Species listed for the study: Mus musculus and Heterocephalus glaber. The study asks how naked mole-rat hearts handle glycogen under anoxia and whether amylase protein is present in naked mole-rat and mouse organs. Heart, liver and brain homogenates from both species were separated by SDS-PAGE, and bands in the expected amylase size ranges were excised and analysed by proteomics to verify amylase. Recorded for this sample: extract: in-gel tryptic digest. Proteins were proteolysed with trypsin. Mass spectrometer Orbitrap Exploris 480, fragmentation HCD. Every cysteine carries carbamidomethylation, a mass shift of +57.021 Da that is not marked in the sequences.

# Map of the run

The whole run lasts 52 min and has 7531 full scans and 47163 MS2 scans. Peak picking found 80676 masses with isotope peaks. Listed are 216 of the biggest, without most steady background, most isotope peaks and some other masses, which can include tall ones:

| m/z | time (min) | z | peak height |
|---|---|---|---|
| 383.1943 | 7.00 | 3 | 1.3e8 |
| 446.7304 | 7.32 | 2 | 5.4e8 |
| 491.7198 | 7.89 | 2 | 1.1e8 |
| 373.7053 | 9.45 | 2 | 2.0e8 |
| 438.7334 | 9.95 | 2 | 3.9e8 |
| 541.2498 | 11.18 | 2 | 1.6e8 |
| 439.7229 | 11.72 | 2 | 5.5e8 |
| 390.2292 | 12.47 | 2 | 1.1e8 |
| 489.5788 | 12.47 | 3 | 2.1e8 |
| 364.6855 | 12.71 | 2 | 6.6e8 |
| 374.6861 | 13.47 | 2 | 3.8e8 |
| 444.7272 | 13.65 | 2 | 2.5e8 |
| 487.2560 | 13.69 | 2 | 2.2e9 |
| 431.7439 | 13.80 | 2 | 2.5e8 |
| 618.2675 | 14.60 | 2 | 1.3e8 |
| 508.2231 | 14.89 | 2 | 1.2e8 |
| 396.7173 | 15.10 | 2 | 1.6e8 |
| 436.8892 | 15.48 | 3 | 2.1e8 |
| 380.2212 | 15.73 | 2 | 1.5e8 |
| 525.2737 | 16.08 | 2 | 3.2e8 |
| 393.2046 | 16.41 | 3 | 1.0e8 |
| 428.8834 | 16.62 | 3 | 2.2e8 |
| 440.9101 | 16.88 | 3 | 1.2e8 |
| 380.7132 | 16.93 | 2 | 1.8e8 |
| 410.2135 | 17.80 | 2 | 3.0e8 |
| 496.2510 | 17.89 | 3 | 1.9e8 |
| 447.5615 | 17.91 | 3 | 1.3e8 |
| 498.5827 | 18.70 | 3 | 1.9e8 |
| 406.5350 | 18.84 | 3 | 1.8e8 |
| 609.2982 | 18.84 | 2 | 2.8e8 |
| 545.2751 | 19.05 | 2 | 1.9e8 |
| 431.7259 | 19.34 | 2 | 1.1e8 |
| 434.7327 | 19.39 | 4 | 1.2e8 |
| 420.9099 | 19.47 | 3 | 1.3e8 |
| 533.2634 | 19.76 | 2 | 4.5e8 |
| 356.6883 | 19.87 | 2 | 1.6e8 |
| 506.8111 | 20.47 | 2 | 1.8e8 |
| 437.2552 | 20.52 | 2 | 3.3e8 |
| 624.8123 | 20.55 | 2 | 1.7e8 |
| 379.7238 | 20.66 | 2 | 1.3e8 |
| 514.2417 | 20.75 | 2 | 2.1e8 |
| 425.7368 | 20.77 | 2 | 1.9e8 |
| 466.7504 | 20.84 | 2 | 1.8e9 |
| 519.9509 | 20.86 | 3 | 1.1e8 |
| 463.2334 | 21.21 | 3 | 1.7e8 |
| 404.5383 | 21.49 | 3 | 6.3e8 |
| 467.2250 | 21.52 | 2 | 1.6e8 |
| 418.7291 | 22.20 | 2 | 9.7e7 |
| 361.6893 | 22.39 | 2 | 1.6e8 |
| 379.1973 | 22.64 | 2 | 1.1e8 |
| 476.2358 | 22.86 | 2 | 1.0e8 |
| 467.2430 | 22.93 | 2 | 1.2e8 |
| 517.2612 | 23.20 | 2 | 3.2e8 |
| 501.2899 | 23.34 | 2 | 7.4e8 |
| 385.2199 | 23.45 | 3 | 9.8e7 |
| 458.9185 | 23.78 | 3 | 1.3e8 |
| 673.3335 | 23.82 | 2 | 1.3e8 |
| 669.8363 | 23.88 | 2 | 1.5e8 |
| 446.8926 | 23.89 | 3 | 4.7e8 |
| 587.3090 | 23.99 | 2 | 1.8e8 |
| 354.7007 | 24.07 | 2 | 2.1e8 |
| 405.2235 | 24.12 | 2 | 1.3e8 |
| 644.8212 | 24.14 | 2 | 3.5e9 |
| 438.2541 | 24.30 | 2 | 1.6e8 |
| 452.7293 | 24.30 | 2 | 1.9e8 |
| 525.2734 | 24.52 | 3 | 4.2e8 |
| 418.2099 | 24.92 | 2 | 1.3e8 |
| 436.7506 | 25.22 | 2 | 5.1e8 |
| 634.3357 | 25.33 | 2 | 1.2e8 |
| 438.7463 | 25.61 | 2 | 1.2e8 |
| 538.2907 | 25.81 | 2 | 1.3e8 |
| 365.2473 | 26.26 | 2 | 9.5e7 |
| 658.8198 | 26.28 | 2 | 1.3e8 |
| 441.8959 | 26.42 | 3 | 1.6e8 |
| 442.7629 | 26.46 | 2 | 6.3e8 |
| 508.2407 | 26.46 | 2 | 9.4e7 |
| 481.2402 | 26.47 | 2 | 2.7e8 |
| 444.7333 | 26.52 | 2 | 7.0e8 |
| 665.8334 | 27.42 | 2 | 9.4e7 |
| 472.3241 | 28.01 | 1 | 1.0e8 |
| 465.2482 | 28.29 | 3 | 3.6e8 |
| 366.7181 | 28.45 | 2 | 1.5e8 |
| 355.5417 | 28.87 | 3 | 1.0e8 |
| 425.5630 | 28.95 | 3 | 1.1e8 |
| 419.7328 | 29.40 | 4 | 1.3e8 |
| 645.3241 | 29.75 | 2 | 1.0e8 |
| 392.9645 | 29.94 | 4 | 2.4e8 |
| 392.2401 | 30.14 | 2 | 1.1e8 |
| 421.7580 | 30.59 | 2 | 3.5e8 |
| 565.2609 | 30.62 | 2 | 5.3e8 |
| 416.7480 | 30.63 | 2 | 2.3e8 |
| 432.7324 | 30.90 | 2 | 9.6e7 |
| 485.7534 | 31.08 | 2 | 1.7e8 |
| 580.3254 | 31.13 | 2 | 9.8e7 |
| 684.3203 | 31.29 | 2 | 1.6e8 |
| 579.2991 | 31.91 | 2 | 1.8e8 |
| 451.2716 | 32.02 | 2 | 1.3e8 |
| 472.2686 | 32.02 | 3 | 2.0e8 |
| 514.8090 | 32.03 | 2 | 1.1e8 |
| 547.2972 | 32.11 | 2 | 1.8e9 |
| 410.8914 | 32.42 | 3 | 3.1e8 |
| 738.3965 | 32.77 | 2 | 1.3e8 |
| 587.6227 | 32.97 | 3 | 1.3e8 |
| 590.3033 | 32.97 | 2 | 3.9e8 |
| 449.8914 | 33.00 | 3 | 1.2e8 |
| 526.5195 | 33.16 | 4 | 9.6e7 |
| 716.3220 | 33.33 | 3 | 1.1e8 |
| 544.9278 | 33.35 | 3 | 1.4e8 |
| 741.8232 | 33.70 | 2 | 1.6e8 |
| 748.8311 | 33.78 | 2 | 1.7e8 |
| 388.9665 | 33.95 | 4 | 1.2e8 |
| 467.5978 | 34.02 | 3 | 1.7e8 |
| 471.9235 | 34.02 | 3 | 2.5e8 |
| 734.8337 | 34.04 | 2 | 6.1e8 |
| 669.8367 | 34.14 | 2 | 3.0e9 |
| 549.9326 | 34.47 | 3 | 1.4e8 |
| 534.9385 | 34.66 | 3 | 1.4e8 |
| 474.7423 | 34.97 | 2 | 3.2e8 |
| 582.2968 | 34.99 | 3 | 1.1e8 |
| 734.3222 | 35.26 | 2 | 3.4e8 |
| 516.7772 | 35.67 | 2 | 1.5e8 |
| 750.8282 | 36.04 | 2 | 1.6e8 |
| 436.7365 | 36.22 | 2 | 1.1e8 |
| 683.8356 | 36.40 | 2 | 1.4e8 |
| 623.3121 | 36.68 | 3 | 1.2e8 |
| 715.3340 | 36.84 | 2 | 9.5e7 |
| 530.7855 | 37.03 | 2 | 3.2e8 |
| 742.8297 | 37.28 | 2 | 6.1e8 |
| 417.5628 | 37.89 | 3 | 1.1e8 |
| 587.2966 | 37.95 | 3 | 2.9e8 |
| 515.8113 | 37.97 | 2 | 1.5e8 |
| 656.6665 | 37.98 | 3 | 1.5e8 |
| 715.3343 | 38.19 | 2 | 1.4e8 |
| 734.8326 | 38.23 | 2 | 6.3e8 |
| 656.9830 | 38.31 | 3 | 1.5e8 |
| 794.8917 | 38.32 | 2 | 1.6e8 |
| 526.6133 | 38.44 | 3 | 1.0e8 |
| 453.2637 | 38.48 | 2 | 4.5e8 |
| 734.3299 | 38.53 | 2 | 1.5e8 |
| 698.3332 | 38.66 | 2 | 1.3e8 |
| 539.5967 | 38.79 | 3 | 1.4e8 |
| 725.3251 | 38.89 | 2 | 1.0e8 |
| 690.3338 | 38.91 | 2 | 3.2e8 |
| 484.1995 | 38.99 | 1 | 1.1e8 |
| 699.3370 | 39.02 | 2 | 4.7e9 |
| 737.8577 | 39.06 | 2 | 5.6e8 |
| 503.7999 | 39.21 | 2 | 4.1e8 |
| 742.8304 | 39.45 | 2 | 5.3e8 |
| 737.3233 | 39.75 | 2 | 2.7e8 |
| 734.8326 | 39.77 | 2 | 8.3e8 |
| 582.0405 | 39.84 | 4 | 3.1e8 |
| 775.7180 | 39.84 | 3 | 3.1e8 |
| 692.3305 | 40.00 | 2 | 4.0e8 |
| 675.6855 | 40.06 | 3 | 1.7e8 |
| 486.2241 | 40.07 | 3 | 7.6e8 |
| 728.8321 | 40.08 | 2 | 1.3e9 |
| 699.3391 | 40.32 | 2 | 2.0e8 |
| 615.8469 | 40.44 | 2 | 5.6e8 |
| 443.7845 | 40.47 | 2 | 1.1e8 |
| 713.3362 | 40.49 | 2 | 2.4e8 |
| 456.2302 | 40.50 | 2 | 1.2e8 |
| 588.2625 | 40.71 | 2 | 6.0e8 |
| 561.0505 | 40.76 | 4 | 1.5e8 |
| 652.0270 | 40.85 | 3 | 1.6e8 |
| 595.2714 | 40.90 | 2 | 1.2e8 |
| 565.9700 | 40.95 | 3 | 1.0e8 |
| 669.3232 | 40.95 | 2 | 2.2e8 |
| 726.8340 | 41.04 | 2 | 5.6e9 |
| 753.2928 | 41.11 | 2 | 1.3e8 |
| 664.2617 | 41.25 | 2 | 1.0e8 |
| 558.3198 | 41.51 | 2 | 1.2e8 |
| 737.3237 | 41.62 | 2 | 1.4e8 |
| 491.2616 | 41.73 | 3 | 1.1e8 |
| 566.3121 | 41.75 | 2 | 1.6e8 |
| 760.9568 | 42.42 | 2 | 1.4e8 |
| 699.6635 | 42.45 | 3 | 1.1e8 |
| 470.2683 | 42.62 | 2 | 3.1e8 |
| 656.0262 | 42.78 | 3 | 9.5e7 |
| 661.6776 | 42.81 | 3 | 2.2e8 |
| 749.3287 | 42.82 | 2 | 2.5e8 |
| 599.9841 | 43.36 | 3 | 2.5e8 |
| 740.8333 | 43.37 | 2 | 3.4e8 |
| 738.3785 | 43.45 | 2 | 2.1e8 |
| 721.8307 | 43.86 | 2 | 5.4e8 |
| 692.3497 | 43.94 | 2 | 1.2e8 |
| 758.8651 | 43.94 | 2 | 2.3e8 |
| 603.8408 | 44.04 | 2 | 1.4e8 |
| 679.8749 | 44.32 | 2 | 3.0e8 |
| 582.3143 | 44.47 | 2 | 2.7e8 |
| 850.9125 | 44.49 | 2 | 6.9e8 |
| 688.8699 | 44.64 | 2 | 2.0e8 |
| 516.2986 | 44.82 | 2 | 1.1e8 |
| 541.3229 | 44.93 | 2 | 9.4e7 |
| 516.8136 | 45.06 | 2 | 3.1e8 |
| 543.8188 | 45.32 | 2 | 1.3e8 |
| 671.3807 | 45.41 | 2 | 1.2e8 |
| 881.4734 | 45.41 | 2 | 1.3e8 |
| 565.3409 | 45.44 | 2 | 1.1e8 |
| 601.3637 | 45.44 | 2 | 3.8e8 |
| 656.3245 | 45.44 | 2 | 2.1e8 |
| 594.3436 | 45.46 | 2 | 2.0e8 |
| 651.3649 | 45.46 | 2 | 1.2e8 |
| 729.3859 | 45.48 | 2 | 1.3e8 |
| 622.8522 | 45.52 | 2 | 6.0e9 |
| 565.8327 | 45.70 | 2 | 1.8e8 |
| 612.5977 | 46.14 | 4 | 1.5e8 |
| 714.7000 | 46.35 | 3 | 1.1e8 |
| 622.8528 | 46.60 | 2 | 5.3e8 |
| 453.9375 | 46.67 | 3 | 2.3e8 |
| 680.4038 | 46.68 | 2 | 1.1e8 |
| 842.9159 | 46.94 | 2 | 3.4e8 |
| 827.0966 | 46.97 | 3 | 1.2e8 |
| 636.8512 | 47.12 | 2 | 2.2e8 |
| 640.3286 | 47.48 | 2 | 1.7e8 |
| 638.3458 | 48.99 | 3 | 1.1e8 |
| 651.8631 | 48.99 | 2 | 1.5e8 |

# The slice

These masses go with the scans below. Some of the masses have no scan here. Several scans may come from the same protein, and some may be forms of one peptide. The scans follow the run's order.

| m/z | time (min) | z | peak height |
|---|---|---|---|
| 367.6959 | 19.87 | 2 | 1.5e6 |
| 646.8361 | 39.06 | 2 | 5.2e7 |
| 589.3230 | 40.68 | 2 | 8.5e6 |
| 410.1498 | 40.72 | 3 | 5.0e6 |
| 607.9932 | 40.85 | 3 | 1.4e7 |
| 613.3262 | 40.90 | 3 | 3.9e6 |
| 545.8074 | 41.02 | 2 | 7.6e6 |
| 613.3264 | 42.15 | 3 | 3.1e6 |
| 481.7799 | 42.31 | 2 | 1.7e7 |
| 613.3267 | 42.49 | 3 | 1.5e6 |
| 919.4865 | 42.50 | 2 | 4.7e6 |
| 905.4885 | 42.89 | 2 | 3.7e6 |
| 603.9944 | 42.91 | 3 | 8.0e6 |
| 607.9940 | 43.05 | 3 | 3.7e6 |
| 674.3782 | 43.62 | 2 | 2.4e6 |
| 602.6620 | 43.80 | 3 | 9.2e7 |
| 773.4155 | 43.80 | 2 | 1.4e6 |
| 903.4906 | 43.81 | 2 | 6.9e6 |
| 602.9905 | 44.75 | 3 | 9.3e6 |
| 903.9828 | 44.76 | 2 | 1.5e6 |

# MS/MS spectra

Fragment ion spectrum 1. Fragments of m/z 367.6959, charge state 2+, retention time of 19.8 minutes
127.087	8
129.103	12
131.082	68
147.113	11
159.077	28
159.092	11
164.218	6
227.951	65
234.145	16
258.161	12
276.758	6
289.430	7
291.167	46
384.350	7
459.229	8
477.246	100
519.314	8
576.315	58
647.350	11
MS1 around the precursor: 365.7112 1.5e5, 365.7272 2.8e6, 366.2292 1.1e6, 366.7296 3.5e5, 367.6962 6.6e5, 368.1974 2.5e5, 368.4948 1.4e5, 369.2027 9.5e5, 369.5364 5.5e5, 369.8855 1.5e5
Ions assigned:
ion	m/z
y1	147.113
y2	234.145
y3	291.167
y4	477.246
y5	576.315
y6	647.350
b2	159.077
y1-H2O	129.103
a2	131.082
imm W	159.092
Call: SAVWGSK (prob. 99%)

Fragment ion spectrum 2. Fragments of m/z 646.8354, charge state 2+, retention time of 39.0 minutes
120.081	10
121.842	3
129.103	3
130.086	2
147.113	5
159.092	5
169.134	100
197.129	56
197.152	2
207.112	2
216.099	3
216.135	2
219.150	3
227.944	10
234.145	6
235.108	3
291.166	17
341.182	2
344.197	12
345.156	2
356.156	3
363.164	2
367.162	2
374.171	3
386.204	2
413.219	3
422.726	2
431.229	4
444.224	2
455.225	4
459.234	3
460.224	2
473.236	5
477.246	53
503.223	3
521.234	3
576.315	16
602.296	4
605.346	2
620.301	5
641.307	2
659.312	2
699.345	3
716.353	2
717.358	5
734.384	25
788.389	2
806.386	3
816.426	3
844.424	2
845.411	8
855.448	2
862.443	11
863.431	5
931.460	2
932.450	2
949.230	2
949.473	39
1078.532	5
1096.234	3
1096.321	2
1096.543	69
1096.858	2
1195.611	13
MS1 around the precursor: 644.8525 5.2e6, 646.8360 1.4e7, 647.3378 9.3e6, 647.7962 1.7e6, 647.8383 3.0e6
Compared with scan 1, this peptide measures about 558.28 Da heavier. Recurring here: that scan's y1, y2, y3, y4 and y5. Shifted by that mass: that scan's b2 to 717.358 (b7 here).
Ions assigned:
ion	m/z
y1	147.113
y2	234.145
y3	291.166
y4	477.246
y5	576.315
y7	734.384
y8	862.443
y9	949.473
y10	1096.543
y11	1195.611
b2	197.129
b3	344.197
b4	431.229
b7	717.358
b8	816.426
y1-H2O	129.103
y1-NH3	130.086
y2-H2O	216.135
y4-H2O	459.234
y4-NH3	460.224
y8-H2O	844.424
y8-NH3	845.411
y9-H2O	931.460
y9-NH3	932.450
y10-H2O	1078.532
b4-H2O	413.219
b7-H2O	699.345
a2	169.134
int(FS-CO)	207.112
int(SQ)	216.099
int(FS)	235.108
int(FSQ-H2O)	345.156
int(FSQ)	363.164
int(QSAV)	386.204
int(SAVW)	444.224
imm F	120.081
imm W	159.092
Call: PVFSQSAVWGSK (prob. 99%)

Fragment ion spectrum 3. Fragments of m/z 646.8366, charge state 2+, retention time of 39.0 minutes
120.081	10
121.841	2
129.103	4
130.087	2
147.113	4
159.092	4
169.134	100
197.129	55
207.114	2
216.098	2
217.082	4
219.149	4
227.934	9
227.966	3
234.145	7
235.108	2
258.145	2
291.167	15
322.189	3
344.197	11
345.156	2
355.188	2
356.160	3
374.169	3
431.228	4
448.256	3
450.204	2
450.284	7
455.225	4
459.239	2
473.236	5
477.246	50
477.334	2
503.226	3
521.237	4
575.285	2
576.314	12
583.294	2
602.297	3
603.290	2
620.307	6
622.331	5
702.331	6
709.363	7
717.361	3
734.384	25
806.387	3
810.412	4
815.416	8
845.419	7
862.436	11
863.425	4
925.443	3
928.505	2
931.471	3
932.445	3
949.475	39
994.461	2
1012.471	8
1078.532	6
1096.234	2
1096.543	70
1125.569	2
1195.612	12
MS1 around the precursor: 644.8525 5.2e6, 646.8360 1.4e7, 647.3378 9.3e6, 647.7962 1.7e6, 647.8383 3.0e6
Same precursor as scan 2 and at about the same time. Shared peaks include scan 2's y3, y4, y5, y7, y8, y9, y10 and y11.
Ions assigned:
ion	m/z
y1	147.113
y2	234.145
y3	291.167
y4	477.246
y5	576.314
y7	734.384
y8	862.436
y9	949.475
y10	1096.543
y11	1195.612
b2	197.129
b3	344.197
b4	431.228
b7	717.361
y1-H2O	129.103
y1-NH3	130.087
y4-H2O	459.239
y8-NH3	845.419
y9-H2O	931.471
y9-NH3	932.445
y10-H2O	1078.532
a2	169.134
int(FS-CO)	207.114
int(SQ)	216.098
int(FS)	235.108
int(SAV)	258.145
int(SQSA)	374.169
imm F	120.081
imm W	159.092
Call: PVFSQSAVWGSK (prob. 99%)

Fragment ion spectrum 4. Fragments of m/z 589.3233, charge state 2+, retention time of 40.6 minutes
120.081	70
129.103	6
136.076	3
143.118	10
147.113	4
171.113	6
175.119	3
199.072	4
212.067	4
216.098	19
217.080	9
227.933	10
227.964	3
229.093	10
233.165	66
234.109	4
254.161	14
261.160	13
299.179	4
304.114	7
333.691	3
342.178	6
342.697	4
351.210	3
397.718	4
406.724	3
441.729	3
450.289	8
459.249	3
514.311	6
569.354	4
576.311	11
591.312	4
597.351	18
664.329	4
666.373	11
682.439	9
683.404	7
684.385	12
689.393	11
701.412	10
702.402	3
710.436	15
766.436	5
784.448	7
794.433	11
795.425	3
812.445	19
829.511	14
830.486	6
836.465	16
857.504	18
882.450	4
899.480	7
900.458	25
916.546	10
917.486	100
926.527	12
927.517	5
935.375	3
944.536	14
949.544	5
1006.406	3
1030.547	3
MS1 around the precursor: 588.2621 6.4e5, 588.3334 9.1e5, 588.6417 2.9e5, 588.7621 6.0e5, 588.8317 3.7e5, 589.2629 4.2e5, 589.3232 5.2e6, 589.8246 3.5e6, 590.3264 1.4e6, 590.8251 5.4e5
Ions assigned:
ion	m/z
y2	234.109
y6	664.329
y8	917.486
y8^2+	459.249
b2	261.160
b4	514.311
b6	710.436
b7	857.504
b8	944.536
y2-H2O	216.098
y2-NH3	217.080
y3-NH3	304.114
y8-H2O	899.480
y8-NH3	900.458
b8-H2O	926.527
b8-NH3	927.517
a2	233.165
a6	682.439
a7	829.511
a8	916.546
int(PR)	254.161
int(PRPVF)	597.351
int(PRPVFS)	684.385
imm F	120.081
Call: FLPRPVFSQS (prob. 99%)

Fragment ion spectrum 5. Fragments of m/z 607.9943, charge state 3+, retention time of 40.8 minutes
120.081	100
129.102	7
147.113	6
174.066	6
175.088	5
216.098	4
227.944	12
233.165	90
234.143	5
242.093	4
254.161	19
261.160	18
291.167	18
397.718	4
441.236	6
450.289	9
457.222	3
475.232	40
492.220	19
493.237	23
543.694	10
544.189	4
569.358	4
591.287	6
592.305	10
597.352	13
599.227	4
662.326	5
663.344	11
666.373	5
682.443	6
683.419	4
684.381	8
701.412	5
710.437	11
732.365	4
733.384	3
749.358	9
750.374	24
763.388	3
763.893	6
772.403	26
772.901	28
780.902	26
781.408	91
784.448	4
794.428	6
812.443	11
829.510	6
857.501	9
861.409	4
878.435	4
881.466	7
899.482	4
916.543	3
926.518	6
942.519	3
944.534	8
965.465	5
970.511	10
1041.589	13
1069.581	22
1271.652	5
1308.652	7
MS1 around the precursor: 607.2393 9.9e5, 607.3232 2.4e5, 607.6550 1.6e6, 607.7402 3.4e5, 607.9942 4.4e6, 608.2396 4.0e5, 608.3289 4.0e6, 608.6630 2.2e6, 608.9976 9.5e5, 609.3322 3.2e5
Relative to scan 3, this peptide measures about 529.30 Da heavier. The peaks in common include that scan's y1, y2 and y3.
Ions assigned:
ion	m/z
y1	147.113
y2	234.143
y3	291.167
y4	493.237
y5	592.305
y6	663.344
y7	750.374
y8	878.435
y9	965.465
y12	1308.652
y14^2+	781.408
b2	261.160
b6	710.437
b7	857.501
b8	944.534
y1-H2O	129.102
y4-H2O	475.232
y7-H2O	732.365
y8-NH3	861.409
y14-H2O^2+	772.403
y14-NH3^2+	772.901
b8-H2O	926.518
a2	233.165
a6	682.443
a7	829.510
a8	916.543
int(SQ)	216.098
int(PR)	254.161
int(PRPVF)	597.352
int(PRPVFS)	684.381
imm F	120.081
Call: FLPRPVFSQSAVW(ox)GSK (prob. 90%)

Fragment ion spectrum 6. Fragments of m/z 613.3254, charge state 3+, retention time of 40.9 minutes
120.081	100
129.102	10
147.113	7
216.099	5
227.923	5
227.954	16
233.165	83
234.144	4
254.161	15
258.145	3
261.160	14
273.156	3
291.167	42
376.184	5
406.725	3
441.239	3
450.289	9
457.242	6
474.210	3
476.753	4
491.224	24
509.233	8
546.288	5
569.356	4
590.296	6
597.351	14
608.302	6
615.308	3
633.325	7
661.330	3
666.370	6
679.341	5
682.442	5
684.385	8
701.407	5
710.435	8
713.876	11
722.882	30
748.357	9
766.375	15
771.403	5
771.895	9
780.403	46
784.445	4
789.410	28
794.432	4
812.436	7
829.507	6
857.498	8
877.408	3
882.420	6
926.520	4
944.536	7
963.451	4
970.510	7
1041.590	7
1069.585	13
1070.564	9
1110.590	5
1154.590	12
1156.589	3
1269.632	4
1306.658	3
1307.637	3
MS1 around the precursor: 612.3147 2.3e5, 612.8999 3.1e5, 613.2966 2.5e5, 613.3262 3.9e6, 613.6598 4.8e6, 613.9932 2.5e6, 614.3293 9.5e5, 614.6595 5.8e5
Relative to scan 5, the neutral mass is about 15.99 Da heavier. Recurring here: that scan's b2, b6, b7, b8, y1, y2 and y3. Moved by the same mass, divided by the ion's charge: that scan's y4 to 509.233, y5 to 608.302, y6 to 679.341, y7 to 766.375, y14^2+ to 789.410.
Ions assigned:
ion	m/z
y1	147.113
y2	234.144
y3	291.167
y4	509.233
y5	608.302
y6	679.341
y7	766.375
y14^2+	789.410
b2	261.160
b6	710.435
b7	857.498
b8	944.536
y1-H2O	129.102
y3-H2O	273.156
y4-H2O	491.224
y5-H2O	590.296
y6-H2O	661.330
y7-H2O	748.357
y8-NH3	877.408
y9-H2O	963.451
y12-H2O	1306.658
y12-NH3	1307.637
y14-H2O^2+	780.403
b8-H2O	926.520
a2	233.165
a6	682.442
a7	829.507
int(SQ)	216.099
int(PR)	254.161
int(SAV)	258.145
int(PRPVF)	597.351
int(PRPVFS)	684.385
imm F	120.081
Call: FLPRPVFSQSAVW(diox)GSK (prob. 90%)

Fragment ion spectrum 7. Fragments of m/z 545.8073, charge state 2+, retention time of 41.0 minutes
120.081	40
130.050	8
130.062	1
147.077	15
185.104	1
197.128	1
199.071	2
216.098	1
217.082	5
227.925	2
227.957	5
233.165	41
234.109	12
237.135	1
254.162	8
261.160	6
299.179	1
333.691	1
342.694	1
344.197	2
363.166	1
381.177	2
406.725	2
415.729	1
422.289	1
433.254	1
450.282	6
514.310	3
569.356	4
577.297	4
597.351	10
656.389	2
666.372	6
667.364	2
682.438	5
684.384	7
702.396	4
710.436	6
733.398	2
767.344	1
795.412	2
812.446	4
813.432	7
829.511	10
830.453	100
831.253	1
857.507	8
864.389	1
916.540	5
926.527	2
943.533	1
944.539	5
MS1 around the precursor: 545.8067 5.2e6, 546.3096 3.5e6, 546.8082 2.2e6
Against scan 4, the neutral mass is about 87.03 Da lighter. Shared peaks include scan 4's b2, b4, b6, b7 and b8. Moved by the same mass, divided by the ion's charge: that scan's y2 to 147.077 (y1 here), y6 to 577.297 (y5 here), y8 to 830.453 (y7 here), y8^2+ to 415.729 (y7^2+ here).
Ions assigned:
ion	m/z
y1	147.077
y2	234.109
y3	381.177
y5	577.297
y6	733.398
y7	830.453
y7^2+	415.729
y8	943.533
b2	261.160
b4	514.310
b6	710.436
b7	857.507
b8	944.539
y1-NH3	130.050
y2-H2O	216.098
y2-NH3	217.082
y3-H2O	363.166
y7-H2O	812.446
y7-NH3	813.432
y7-H2O^2+	406.725
b8-H2O	926.527
a2	233.165
a6	682.438
a7	829.511
a8	916.540
int(PV)	197.128
int(PR)	254.162
int(PVF)	344.197
int(PRPV)	450.282
int(PRPVF)	597.351
int(PRPVFS)	684.384
imm F	120.081
Call: FLPRPVFSQ (prob. 99%)

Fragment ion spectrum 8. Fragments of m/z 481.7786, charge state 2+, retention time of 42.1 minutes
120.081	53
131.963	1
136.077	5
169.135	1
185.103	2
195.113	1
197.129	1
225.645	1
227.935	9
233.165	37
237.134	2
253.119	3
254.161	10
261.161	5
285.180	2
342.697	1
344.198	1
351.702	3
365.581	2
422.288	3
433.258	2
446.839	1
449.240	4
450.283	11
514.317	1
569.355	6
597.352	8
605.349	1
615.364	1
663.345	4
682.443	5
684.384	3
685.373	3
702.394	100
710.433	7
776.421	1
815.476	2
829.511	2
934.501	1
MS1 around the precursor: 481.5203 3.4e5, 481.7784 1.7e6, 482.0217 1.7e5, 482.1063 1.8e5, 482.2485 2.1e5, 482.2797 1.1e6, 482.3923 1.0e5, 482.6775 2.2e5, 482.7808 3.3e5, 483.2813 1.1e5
Compared with scan 7, the neutral mass is about 128.06 Da lighter. Shared peaks include scan 7's b2, b4 and b6. Moved by the same mass, divided by the ion's charge: scan 7's y3 to 253.119 (y2 here), y5 to 449.240 (y4 here), y6 to 605.349 (y5 here), y7 to 702.394 (y6 here), y7^2+ to 351.702 (y6^2+ here).
Ions assigned:
ion	m/z
y2	253.119
y4	449.240
y5	605.349
y6	702.394
y6^2+	351.702
y7	815.476
b2	261.161
b4	514.317
b6	710.433
y6-H2O	684.384
y6-NH3	685.373
y6-H2O^2+	342.697
a2	233.165
a6	682.443
int(PV-CO)	169.135
int(PV)	197.129
int(PR)	254.161
int(PVF)	344.198
int(PRPV)	450.283
int(PRPVF)	597.352
imm F	120.081
Call: FLPRPVFS (prob. 98%)

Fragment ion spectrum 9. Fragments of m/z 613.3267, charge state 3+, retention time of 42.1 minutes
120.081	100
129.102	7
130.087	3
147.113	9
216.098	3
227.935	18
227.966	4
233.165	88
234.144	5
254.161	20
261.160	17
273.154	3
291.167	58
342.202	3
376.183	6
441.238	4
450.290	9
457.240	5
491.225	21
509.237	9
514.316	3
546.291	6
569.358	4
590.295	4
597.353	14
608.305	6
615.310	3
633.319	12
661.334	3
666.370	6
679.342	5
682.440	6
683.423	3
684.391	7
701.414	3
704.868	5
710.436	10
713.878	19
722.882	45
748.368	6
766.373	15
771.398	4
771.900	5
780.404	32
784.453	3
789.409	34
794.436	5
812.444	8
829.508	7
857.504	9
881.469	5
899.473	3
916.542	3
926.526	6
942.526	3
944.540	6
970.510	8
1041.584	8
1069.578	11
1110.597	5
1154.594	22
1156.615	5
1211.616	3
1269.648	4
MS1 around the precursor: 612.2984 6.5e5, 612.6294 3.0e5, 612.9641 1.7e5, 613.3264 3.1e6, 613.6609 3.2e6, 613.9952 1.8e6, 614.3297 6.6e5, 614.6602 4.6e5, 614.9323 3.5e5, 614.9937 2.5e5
Same precursor as scan 6. Recurring here: that scan's y1, y2, y3, y4, y5, y6, y7 and y14^2+.
Ions assigned:
ion	m/z
y1	147.113
y2	234.144
y3	291.167
y4	509.237
y5	608.305
y6	679.342
y7	766.373
y14^2+	789.409
b2	261.160
b4	514.316
b6	710.436
b7	857.504
b8	944.540
y1-H2O	129.102
y1-NH3	130.087
y3-H2O	273.154
y4-H2O	491.225
y5-H2O	590.295
y6-H2O	661.334
y7-H2O	748.368
y14-H2O^2+	780.404
b8-H2O	926.526
a2	233.165
a6	682.440
a7	829.508
a8	916.542
int(SQ)	216.098
int(PR)	254.161
int(PRPVF)	597.353
imm F	120.081
Call: FLPRPVFSQSAVW(diox)GSK (prob. 90%)

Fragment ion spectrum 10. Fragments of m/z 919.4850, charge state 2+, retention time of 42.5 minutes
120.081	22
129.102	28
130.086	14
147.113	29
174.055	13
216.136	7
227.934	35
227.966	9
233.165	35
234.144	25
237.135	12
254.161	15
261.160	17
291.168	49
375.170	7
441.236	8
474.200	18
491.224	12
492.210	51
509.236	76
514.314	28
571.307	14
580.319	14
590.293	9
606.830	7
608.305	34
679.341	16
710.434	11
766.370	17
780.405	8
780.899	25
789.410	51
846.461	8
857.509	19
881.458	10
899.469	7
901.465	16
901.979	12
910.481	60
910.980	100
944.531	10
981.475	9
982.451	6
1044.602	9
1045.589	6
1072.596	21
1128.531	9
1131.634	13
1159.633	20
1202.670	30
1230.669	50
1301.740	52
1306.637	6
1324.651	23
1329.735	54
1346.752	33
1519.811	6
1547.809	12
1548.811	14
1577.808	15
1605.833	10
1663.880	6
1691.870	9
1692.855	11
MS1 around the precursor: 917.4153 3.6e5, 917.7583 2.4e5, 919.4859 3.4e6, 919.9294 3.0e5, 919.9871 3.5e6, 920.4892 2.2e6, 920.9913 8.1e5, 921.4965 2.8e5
The same neutral mass as scan 6, in a different charge state, but 2 min later. Shared peaks include scan 6's y1, y2, y3, y4, y5, y6, y7 and y14^2+.
Ions assigned:
ion	m/z
y1	147.113
y2	234.144
y3	291.168
y4	509.236
y5	608.305
y6	679.341
y7	766.370
y9	981.475
y10	1128.531
y12	1324.651
y14	1577.808
y14^2+	789.410
b2	261.160
b4	514.314
b6	710.434
b7	857.509
b8	944.531
b9	1072.596
b10	1159.633
b10^2+	580.319
b11	1230.669
b12	1329.735
b13	1547.809
b15	1691.870
y1-H2O	129.102
y1-NH3	130.086
y2-H2O	216.136
y4-H2O	491.224
y4-NH3	492.210
y5-H2O	590.293
y12-H2O	1306.637
y14-H2O^2+	780.405
y14-NH3^2+	780.899
b10-H2O^2+	571.307
b11-H2O^2+	606.830
a2	233.165
a9	1044.602
a10	1131.634
a11	1202.670
a12	1301.740
a13	1519.811
p-H2O^2+	910.481
p-NH3^2+	910.980
int(PR)	254.161
int(VW(diox)G)	375.170
imm F	120.081
b13 isotope	1548.811
Call: FLPRPVFSQSAVW(diox)GSK (prob. 90%)

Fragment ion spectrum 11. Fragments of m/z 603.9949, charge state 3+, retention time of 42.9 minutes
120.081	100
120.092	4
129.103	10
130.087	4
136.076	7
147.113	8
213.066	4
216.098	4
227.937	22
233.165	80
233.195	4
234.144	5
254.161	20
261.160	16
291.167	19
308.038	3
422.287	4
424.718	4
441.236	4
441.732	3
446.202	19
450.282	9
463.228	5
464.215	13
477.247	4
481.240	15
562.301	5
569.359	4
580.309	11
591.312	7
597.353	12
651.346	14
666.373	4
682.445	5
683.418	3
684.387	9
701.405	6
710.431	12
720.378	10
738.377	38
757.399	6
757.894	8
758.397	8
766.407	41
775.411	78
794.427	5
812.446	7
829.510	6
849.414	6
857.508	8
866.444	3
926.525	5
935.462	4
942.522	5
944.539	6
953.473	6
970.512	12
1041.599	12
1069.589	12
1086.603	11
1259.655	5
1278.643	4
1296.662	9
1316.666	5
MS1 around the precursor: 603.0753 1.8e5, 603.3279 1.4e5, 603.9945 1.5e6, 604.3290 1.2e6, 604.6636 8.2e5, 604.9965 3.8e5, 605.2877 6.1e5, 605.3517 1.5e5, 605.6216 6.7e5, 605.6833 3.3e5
Against scan 5, this peptide measures about 12.00 Da lighter. Shared peaks include scan 5's b2, b6, b7, b8, y1, y2 and y3. Moved by the same mass: scan 5's y4 to 481.240, y5 to 580.309, y6 to 651.346, y7 to 738.377, y8 to 866.444.
Ions assigned:
ion	m/z
y1	147.113
y2	234.144
y3	291.167
y4	481.240
y5	580.309
y6	651.346
y7	738.377
y8	866.444
y9	953.473
y9^2+	477.247
y12	1296.662
y14^2+	775.411
b2	261.160
b6	710.431
b7	857.508
b8	944.539
y1-H2O	129.103
y1-NH3	130.087
y4-H2O	463.228
y4-NH3	464.215
y5-H2O	562.301
y7-H2O	720.378
y8-NH3	849.414
y8-H2O^2+	424.718
y9-H2O	935.462
y11-H2O^2+	591.312
y12-H2O	1278.643
y14-H2O^2+	766.407
b8-H2O	926.525
a2	233.165
a6	682.445
a7	829.510
int(SQ)	216.098
int(PR)	254.161
int(PRPV)	450.282
int(PRPVF)	597.353
int(PRPVFS)	684.387
imm F	120.081
Call: FLPRPVFSQSAVW(kyn)GSK (prob. 90%)

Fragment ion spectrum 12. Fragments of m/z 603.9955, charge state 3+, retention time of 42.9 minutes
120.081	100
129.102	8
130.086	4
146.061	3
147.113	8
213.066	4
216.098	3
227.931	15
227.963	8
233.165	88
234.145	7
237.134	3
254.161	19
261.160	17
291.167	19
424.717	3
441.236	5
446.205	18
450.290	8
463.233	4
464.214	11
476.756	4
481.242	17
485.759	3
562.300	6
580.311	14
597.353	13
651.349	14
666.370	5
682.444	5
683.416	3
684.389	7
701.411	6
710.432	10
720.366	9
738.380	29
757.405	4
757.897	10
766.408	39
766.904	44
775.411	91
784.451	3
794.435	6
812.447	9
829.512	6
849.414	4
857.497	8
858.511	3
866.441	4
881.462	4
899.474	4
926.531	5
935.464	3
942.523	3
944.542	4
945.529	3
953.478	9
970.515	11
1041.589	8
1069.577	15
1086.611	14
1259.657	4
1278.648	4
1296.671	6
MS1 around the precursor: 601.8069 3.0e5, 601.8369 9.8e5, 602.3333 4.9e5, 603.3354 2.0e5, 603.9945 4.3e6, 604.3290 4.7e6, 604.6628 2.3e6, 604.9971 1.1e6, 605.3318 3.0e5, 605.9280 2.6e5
Same precursor as scan 11 and at about the same time. Shared peaks include scan 11's y4, y5, y6, y7, y8, y9, y12 and y14^2+.
Ions assigned:
ion	m/z
y1	147.113
y2	234.145
y3	291.167
y4	481.242
y5	580.311
y6	651.349
y7	738.380
y8	866.441
y9	953.478
y12	1296.671
y14^2+	775.411
b2	261.160
b6	710.432
b7	857.497
b8	944.542
y1-H2O	129.102
y1-NH3	130.086
y4-H2O	463.233
y4-NH3	464.214
y5-H2O	562.300
y7-H2O	720.366
y8-NH3	849.414
y8-H2O^2+	424.717
y9-H2O	935.464
y12-H2O	1278.648
y14-H2O^2+	766.408
y14-NH3^2+	766.904
b8-H2O	926.531
a2	233.165
a6	682.444
a7	829.512
int(SQ)	216.098
int(PR)	254.161
int(PRPVF)	597.353
int(PRPVFS)	684.389
imm F	120.081
Call: FLPRPVFSQSAVW(kyn)GSK (prob. 90%)

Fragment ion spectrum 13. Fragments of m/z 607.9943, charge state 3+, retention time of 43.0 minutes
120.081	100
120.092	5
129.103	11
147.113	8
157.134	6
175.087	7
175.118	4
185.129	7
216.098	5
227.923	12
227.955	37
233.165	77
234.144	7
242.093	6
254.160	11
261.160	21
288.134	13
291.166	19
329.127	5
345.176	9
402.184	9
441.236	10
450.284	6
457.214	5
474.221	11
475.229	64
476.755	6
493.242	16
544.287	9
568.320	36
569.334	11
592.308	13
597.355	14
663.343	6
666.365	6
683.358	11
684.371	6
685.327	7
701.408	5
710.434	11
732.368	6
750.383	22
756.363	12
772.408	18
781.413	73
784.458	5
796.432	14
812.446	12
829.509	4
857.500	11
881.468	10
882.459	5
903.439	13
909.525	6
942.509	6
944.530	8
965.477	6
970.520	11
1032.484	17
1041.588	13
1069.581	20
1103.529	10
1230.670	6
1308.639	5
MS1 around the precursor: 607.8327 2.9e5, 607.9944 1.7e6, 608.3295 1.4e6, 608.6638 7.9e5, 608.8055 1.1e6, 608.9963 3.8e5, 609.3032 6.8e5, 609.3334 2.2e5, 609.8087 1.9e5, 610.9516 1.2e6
Same precursor as scan 5, but 2 min later. The peaks in common include that scan's y3, y4, y5, y6, y7, y9, y12 and y14^2+.
Ions assigned:
ion	m/z
y1	147.113
y2	234.144
y3	291.166
y4	493.242
y5	592.308
y6	663.343
y7	750.383
y9	965.477
y12	1308.639
y14^2+	781.413
b2	261.160
b6	710.434
b7	857.500
b8	944.530
b11	1230.670
y1-H2O	129.103
y4-H2O	475.229
y7-H2O	732.368
y14-H2O^2+	772.408
a2	233.165
a7	829.509
int(SQ)	216.098
int(PR)	254.160
int(PRPV)	450.284
imm F	120.081
Call: FLPRPVFSQSAVW(ox)GSK (prob. 90%)

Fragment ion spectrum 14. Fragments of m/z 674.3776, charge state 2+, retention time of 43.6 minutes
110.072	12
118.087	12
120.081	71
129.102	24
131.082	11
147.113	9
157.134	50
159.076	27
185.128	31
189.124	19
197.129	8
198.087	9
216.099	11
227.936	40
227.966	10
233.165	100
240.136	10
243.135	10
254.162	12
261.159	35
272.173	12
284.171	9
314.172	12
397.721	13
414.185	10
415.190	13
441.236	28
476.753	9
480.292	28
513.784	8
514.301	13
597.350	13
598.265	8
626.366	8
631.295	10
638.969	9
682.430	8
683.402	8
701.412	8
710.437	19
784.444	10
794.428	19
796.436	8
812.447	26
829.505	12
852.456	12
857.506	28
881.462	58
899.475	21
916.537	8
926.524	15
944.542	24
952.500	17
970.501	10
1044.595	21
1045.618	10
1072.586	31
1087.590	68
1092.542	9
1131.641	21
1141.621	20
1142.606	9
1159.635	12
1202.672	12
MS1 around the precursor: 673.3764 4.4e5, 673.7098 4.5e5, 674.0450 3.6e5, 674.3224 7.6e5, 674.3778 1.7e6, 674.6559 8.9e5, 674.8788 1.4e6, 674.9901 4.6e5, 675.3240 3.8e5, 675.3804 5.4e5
Compared with scan 4, the neutral mass is about 170.11 Da heavier. Recurring here: scan 4's b2, b6, b7 and b8. Moved by the same mass: that scan's y8 to 1087.590 (y10 here).
Ions assigned:
ion	m/z
y1	118.087
y2	189.124
y10	1087.590
b2	261.159
b6	710.437
b7	857.506
b8	944.542
b9	1072.586
b10	1159.635
b8-H2O	926.524
b10-H2O	1141.621
b10-NH3	1142.606
a2	233.165
a9	1044.595
a10	1131.641
int(PRPVF)	597.350
imm F	120.081
Call: FLPRPVFSQSAV (prob. 99%)

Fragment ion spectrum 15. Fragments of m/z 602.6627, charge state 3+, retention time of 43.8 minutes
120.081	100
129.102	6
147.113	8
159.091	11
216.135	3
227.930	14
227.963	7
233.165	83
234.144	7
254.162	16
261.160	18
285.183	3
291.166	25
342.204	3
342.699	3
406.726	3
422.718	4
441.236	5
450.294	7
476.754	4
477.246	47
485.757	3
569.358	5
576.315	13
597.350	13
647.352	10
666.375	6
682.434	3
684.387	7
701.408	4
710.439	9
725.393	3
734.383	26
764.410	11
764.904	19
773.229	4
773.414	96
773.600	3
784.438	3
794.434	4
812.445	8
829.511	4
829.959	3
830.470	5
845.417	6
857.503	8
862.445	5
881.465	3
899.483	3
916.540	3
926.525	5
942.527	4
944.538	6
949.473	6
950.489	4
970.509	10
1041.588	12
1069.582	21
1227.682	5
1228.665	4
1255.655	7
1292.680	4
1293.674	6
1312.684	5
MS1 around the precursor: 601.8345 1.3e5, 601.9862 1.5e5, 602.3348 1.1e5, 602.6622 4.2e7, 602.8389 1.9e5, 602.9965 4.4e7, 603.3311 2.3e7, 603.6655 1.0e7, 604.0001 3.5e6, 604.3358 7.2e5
Relative to scan 11, this peptide measures about 4.00 Da lighter. Recurring here: scan 11's b2, b6, b7, b8, y1, y2 and y3. Moved by the same mass: scan 11's y4 to 477.246, y5 to 576.315, y6 to 647.352, y7 to 734.383, y8 to 862.445.
Ions assigned:
ion	m/z
y1	147.113
y2	234.144
y3	291.166
y4	477.246
y5	576.315
y6	647.352
y7	734.383
y8	862.445
y9	949.473
y14^2+	773.414
y15^2+	829.959
b2	261.160
b6	710.439
b7	857.503
b8	944.538
y1-H2O	129.102
y2-H2O	216.135
y8-NH3	845.417
y8-H2O^2+	422.718
y14-H2O^2+	764.410
y14-NH3^2+	764.904
b8-H2O	926.525
a2	233.165
a7	829.511
a8	916.540
int(PR)	254.162
int(PRPVF)	597.350
int(PRPVFS)	684.387
imm F	120.081
imm W	159.091
Call: FLPRPVFSQSAVWGSK (prob. 99%)

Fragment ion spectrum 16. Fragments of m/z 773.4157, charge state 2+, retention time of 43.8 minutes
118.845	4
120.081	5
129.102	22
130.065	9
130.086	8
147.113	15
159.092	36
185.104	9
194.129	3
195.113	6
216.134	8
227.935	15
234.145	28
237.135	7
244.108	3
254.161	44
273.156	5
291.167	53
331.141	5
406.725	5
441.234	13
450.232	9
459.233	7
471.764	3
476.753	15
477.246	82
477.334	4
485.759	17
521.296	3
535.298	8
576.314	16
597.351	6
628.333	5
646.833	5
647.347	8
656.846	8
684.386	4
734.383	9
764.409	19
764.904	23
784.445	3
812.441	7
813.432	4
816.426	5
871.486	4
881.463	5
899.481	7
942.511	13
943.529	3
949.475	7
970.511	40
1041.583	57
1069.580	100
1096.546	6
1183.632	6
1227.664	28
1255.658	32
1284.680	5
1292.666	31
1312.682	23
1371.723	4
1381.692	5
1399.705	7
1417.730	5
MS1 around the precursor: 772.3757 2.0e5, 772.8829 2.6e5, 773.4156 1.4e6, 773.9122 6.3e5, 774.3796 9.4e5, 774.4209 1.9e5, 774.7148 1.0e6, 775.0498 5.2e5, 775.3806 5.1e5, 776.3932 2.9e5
Against scan 3, the neutral mass is about 253.16 Da heavier. The peaks in common include scan 3's y1, y2, y3, y4, y5, y7, y9 and y10. Moved by the same mass: scan 3's b3 to 597.351 (b5 here), b4 to 684.386 (b6 here), b7 to 970.511 (b9 here).
Ions assigned:
ion	m/z
y1	147.113
y2	234.145
y3	291.167
y4	477.246
y5	576.314
y6	647.347
y7	734.383
y9	949.475
y10	1096.546
y12	1292.666
y12^2+	646.833
b2	254.161
b5	597.351
b6	684.386
b7	812.441
b7^2+	406.725
b8	899.481
b9	970.511
b9^2+	485.759
b10	1069.580
b10^2+	535.298
b11	1255.658
b11^2+	628.333
b12	1312.682
b12^2+	656.846
b13	1399.705
y1-H2O	129.102
y1-NH3	130.086
y2-H2O	216.134
y3-H2O	273.156
y4-H2O	459.233
b2-NH3	237.135
b8-H2O	881.463
b8-H2O^2+	441.234
b9-H2O^2+	476.753
b13-H2O	1381.692
a7	784.445
a9	942.511
a10	1041.583
a11	1227.664
a12	1284.680
a13	1371.723
p-H2O^2+	764.409
p-NH3^2+	764.904
int(WG)	244.108
int(WGS)	331.141
imm F	120.081
imm W	159.092
Call: PRPVFSQSAVWGSK (prob. 99%)

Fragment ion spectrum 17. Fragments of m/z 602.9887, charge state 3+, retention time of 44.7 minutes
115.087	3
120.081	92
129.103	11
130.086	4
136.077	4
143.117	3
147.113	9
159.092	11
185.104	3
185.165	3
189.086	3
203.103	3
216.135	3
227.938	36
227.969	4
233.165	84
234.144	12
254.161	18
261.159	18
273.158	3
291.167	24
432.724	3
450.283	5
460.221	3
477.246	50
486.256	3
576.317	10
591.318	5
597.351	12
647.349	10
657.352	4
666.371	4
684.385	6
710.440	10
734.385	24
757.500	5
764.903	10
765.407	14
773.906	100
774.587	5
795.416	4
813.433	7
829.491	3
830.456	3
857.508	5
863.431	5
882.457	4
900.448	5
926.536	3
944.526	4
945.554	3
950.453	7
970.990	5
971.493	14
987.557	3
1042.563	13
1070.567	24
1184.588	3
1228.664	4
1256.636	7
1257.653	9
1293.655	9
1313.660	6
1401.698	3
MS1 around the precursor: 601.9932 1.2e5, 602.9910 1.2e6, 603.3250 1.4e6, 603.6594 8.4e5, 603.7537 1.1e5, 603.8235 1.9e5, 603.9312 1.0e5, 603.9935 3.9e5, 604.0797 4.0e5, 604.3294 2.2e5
Against scan 15, the neutral mass is about 0.98 Da heavier. Recurring here: that scan's b8, y1, y2, y3, y4, y5, y6 and y7. Shifted by that mass, divided by the ion's charge: that scan's y8 to 863.431, y9 to 950.453, y14^2+ to 773.906, y15^2+ to 830.456.
Ions assigned:
ion	m/z
y1	147.113
y2	234.144
y3	291.167
y4	477.246
y5	576.317
y6	647.349
y7	734.385
y8	863.431
y9	950.453
y12	1293.655
y14^2+	773.906
y15^2+	830.456
b2	261.159
b6	710.440
b7	857.508
b8	944.526
y1-H2O	129.103
y1-NH3	130.086
y2-H2O	216.135
y3-H2O	273.158
y4-NH3	460.221
y14-H2O^2+	764.903
b8-H2O	926.536
b12-NH3^2+	657.352
a2	233.165
int(PR)	254.161
int(PRPV)	450.283
int(PRPVF)	597.351
int(PRPVFS)	684.385
imm F	120.081
imm W	159.092
y14-H2O^2+ isotope	765.407
Call: FLPRPVFSQ(deam)SAVWGSK (prob. 99%)

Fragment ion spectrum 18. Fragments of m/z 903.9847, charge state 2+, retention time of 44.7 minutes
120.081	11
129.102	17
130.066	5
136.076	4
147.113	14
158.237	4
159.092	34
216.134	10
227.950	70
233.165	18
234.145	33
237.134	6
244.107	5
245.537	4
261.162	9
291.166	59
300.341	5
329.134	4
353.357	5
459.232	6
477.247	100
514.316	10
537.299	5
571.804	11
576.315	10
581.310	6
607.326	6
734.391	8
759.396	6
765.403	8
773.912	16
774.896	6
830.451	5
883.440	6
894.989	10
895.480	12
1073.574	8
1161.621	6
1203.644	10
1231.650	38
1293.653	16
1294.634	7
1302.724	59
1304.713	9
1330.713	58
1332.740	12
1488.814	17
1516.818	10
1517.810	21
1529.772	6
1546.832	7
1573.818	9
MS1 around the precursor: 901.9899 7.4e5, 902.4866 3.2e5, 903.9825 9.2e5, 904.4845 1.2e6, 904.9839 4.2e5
The same neutral mass as scan 17, at another charge and at about the same time. Recurring here: that scan's y2, y3, y4, y5, y7, y12, y14^2+ and y15^2+.
Ions assigned:
ion	m/z
y1	147.113
y2	234.145
y3	291.166
y4	477.247
y5	576.315
y7	734.391
y12	1293.653
y14^2+	773.912
y15^2+	830.451
b2	261.162
b4	514.316
b9	1073.574
b9^2+	537.299
b11	1231.650
b12	1330.713
b13	1516.818
b14	1573.818
y1-H2O	129.102
y2-H2O	216.134
y4-H2O	459.232
y14-NH3	1529.772
y14-NH3^2+	765.403
b10-H2O^2+	571.804
b11-H2O^2+	607.326
a2	233.165
a12	1302.724
p-H2O^2+	894.989
p-NH3^2+	895.480
int(WG)	244.107
imm F	120.081
imm W	159.092
Call: FLPRPVFSQ(deam)SAVWGSK (prob. 95%)

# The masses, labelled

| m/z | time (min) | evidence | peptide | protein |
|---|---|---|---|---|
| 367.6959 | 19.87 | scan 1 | SAVWGSK | Glutathione S-transferase (G5BQX2) |
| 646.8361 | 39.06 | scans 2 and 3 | PVFSQSAVWGSK | Glutathione S-transferase (G5BQX2) |
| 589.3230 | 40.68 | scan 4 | FLPRPVFSQS | Glutathione S-transferase (G5BQX2) |
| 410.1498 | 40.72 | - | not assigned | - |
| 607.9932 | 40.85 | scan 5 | FLPRPVFSQSAVW(ox)GSK | Glutathione S-transferase (G5BQX2) |
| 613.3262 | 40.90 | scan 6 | FLPRPVFSQSAVW(diox)GSK | Glutathione S-transferase (G5BQX2) |
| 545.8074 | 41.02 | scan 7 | FLPRPVFSQ | Glutathione S-transferase (G5BQX2) |
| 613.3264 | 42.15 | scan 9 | FLPRPVFSQSAVW(diox)GSK | Glutathione S-transferase (G5BQX2) |
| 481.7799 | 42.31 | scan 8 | FLPRPVFS | Glutathione S-transferase (G5BQX2) |
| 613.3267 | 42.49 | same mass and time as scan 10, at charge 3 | FLPRPVFSQSAVW(diox)GSK | Glutathione S-transferase (G5BQX2) |
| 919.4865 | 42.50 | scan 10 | FLPRPVFSQSAVW(diox)GSK | Glutathione S-transferase (G5BQX2) |
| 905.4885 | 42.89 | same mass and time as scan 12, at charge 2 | FLPRPVFSQSAVW(kyn)GSK | Glutathione S-transferase (G5BQX2) |
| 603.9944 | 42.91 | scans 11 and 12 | FLPRPVFSQSAVW(kyn)GSK | Glutathione S-transferase (G5BQX2) |
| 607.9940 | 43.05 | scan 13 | FLPRPVFSQSAVW(ox)GSK | Glutathione S-transferase (G5BQX2) |
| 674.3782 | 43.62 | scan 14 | FLPRPVFSQSAV | Glutathione S-transferase (G5BQX2) |
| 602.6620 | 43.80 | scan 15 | FLPRPVFSQSAVWGSK | Glutathione S-transferase (G5BQX2) |
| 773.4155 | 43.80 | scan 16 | PRPVFSQSAVWGSK | Glutathione S-transferase (G5BQX2) |
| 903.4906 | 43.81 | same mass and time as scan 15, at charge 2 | FLPRPVFSQSAVWGSK | Glutathione S-transferase (G5BQX2) |
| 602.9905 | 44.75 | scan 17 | FLPRPVFSQ(deam)SAVWGSK | Glutathione S-transferase (G5BQX2) |
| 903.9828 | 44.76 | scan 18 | FLPRPVFSQ(deam)SAVWGSK | Glutathione S-transferase (G5BQX2) |

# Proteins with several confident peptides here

- Scans 1, 2, 3, 4, 5, 6, 7, 8, 9, 10, 11, 12, 13, 14, 15, 16, 17 and 18: 8 peptides of Glutathione S-transferase (LOC101705794, G5BQX2, Heterocephalus glaber). These scans cover residues 203-218 of its 218 residues.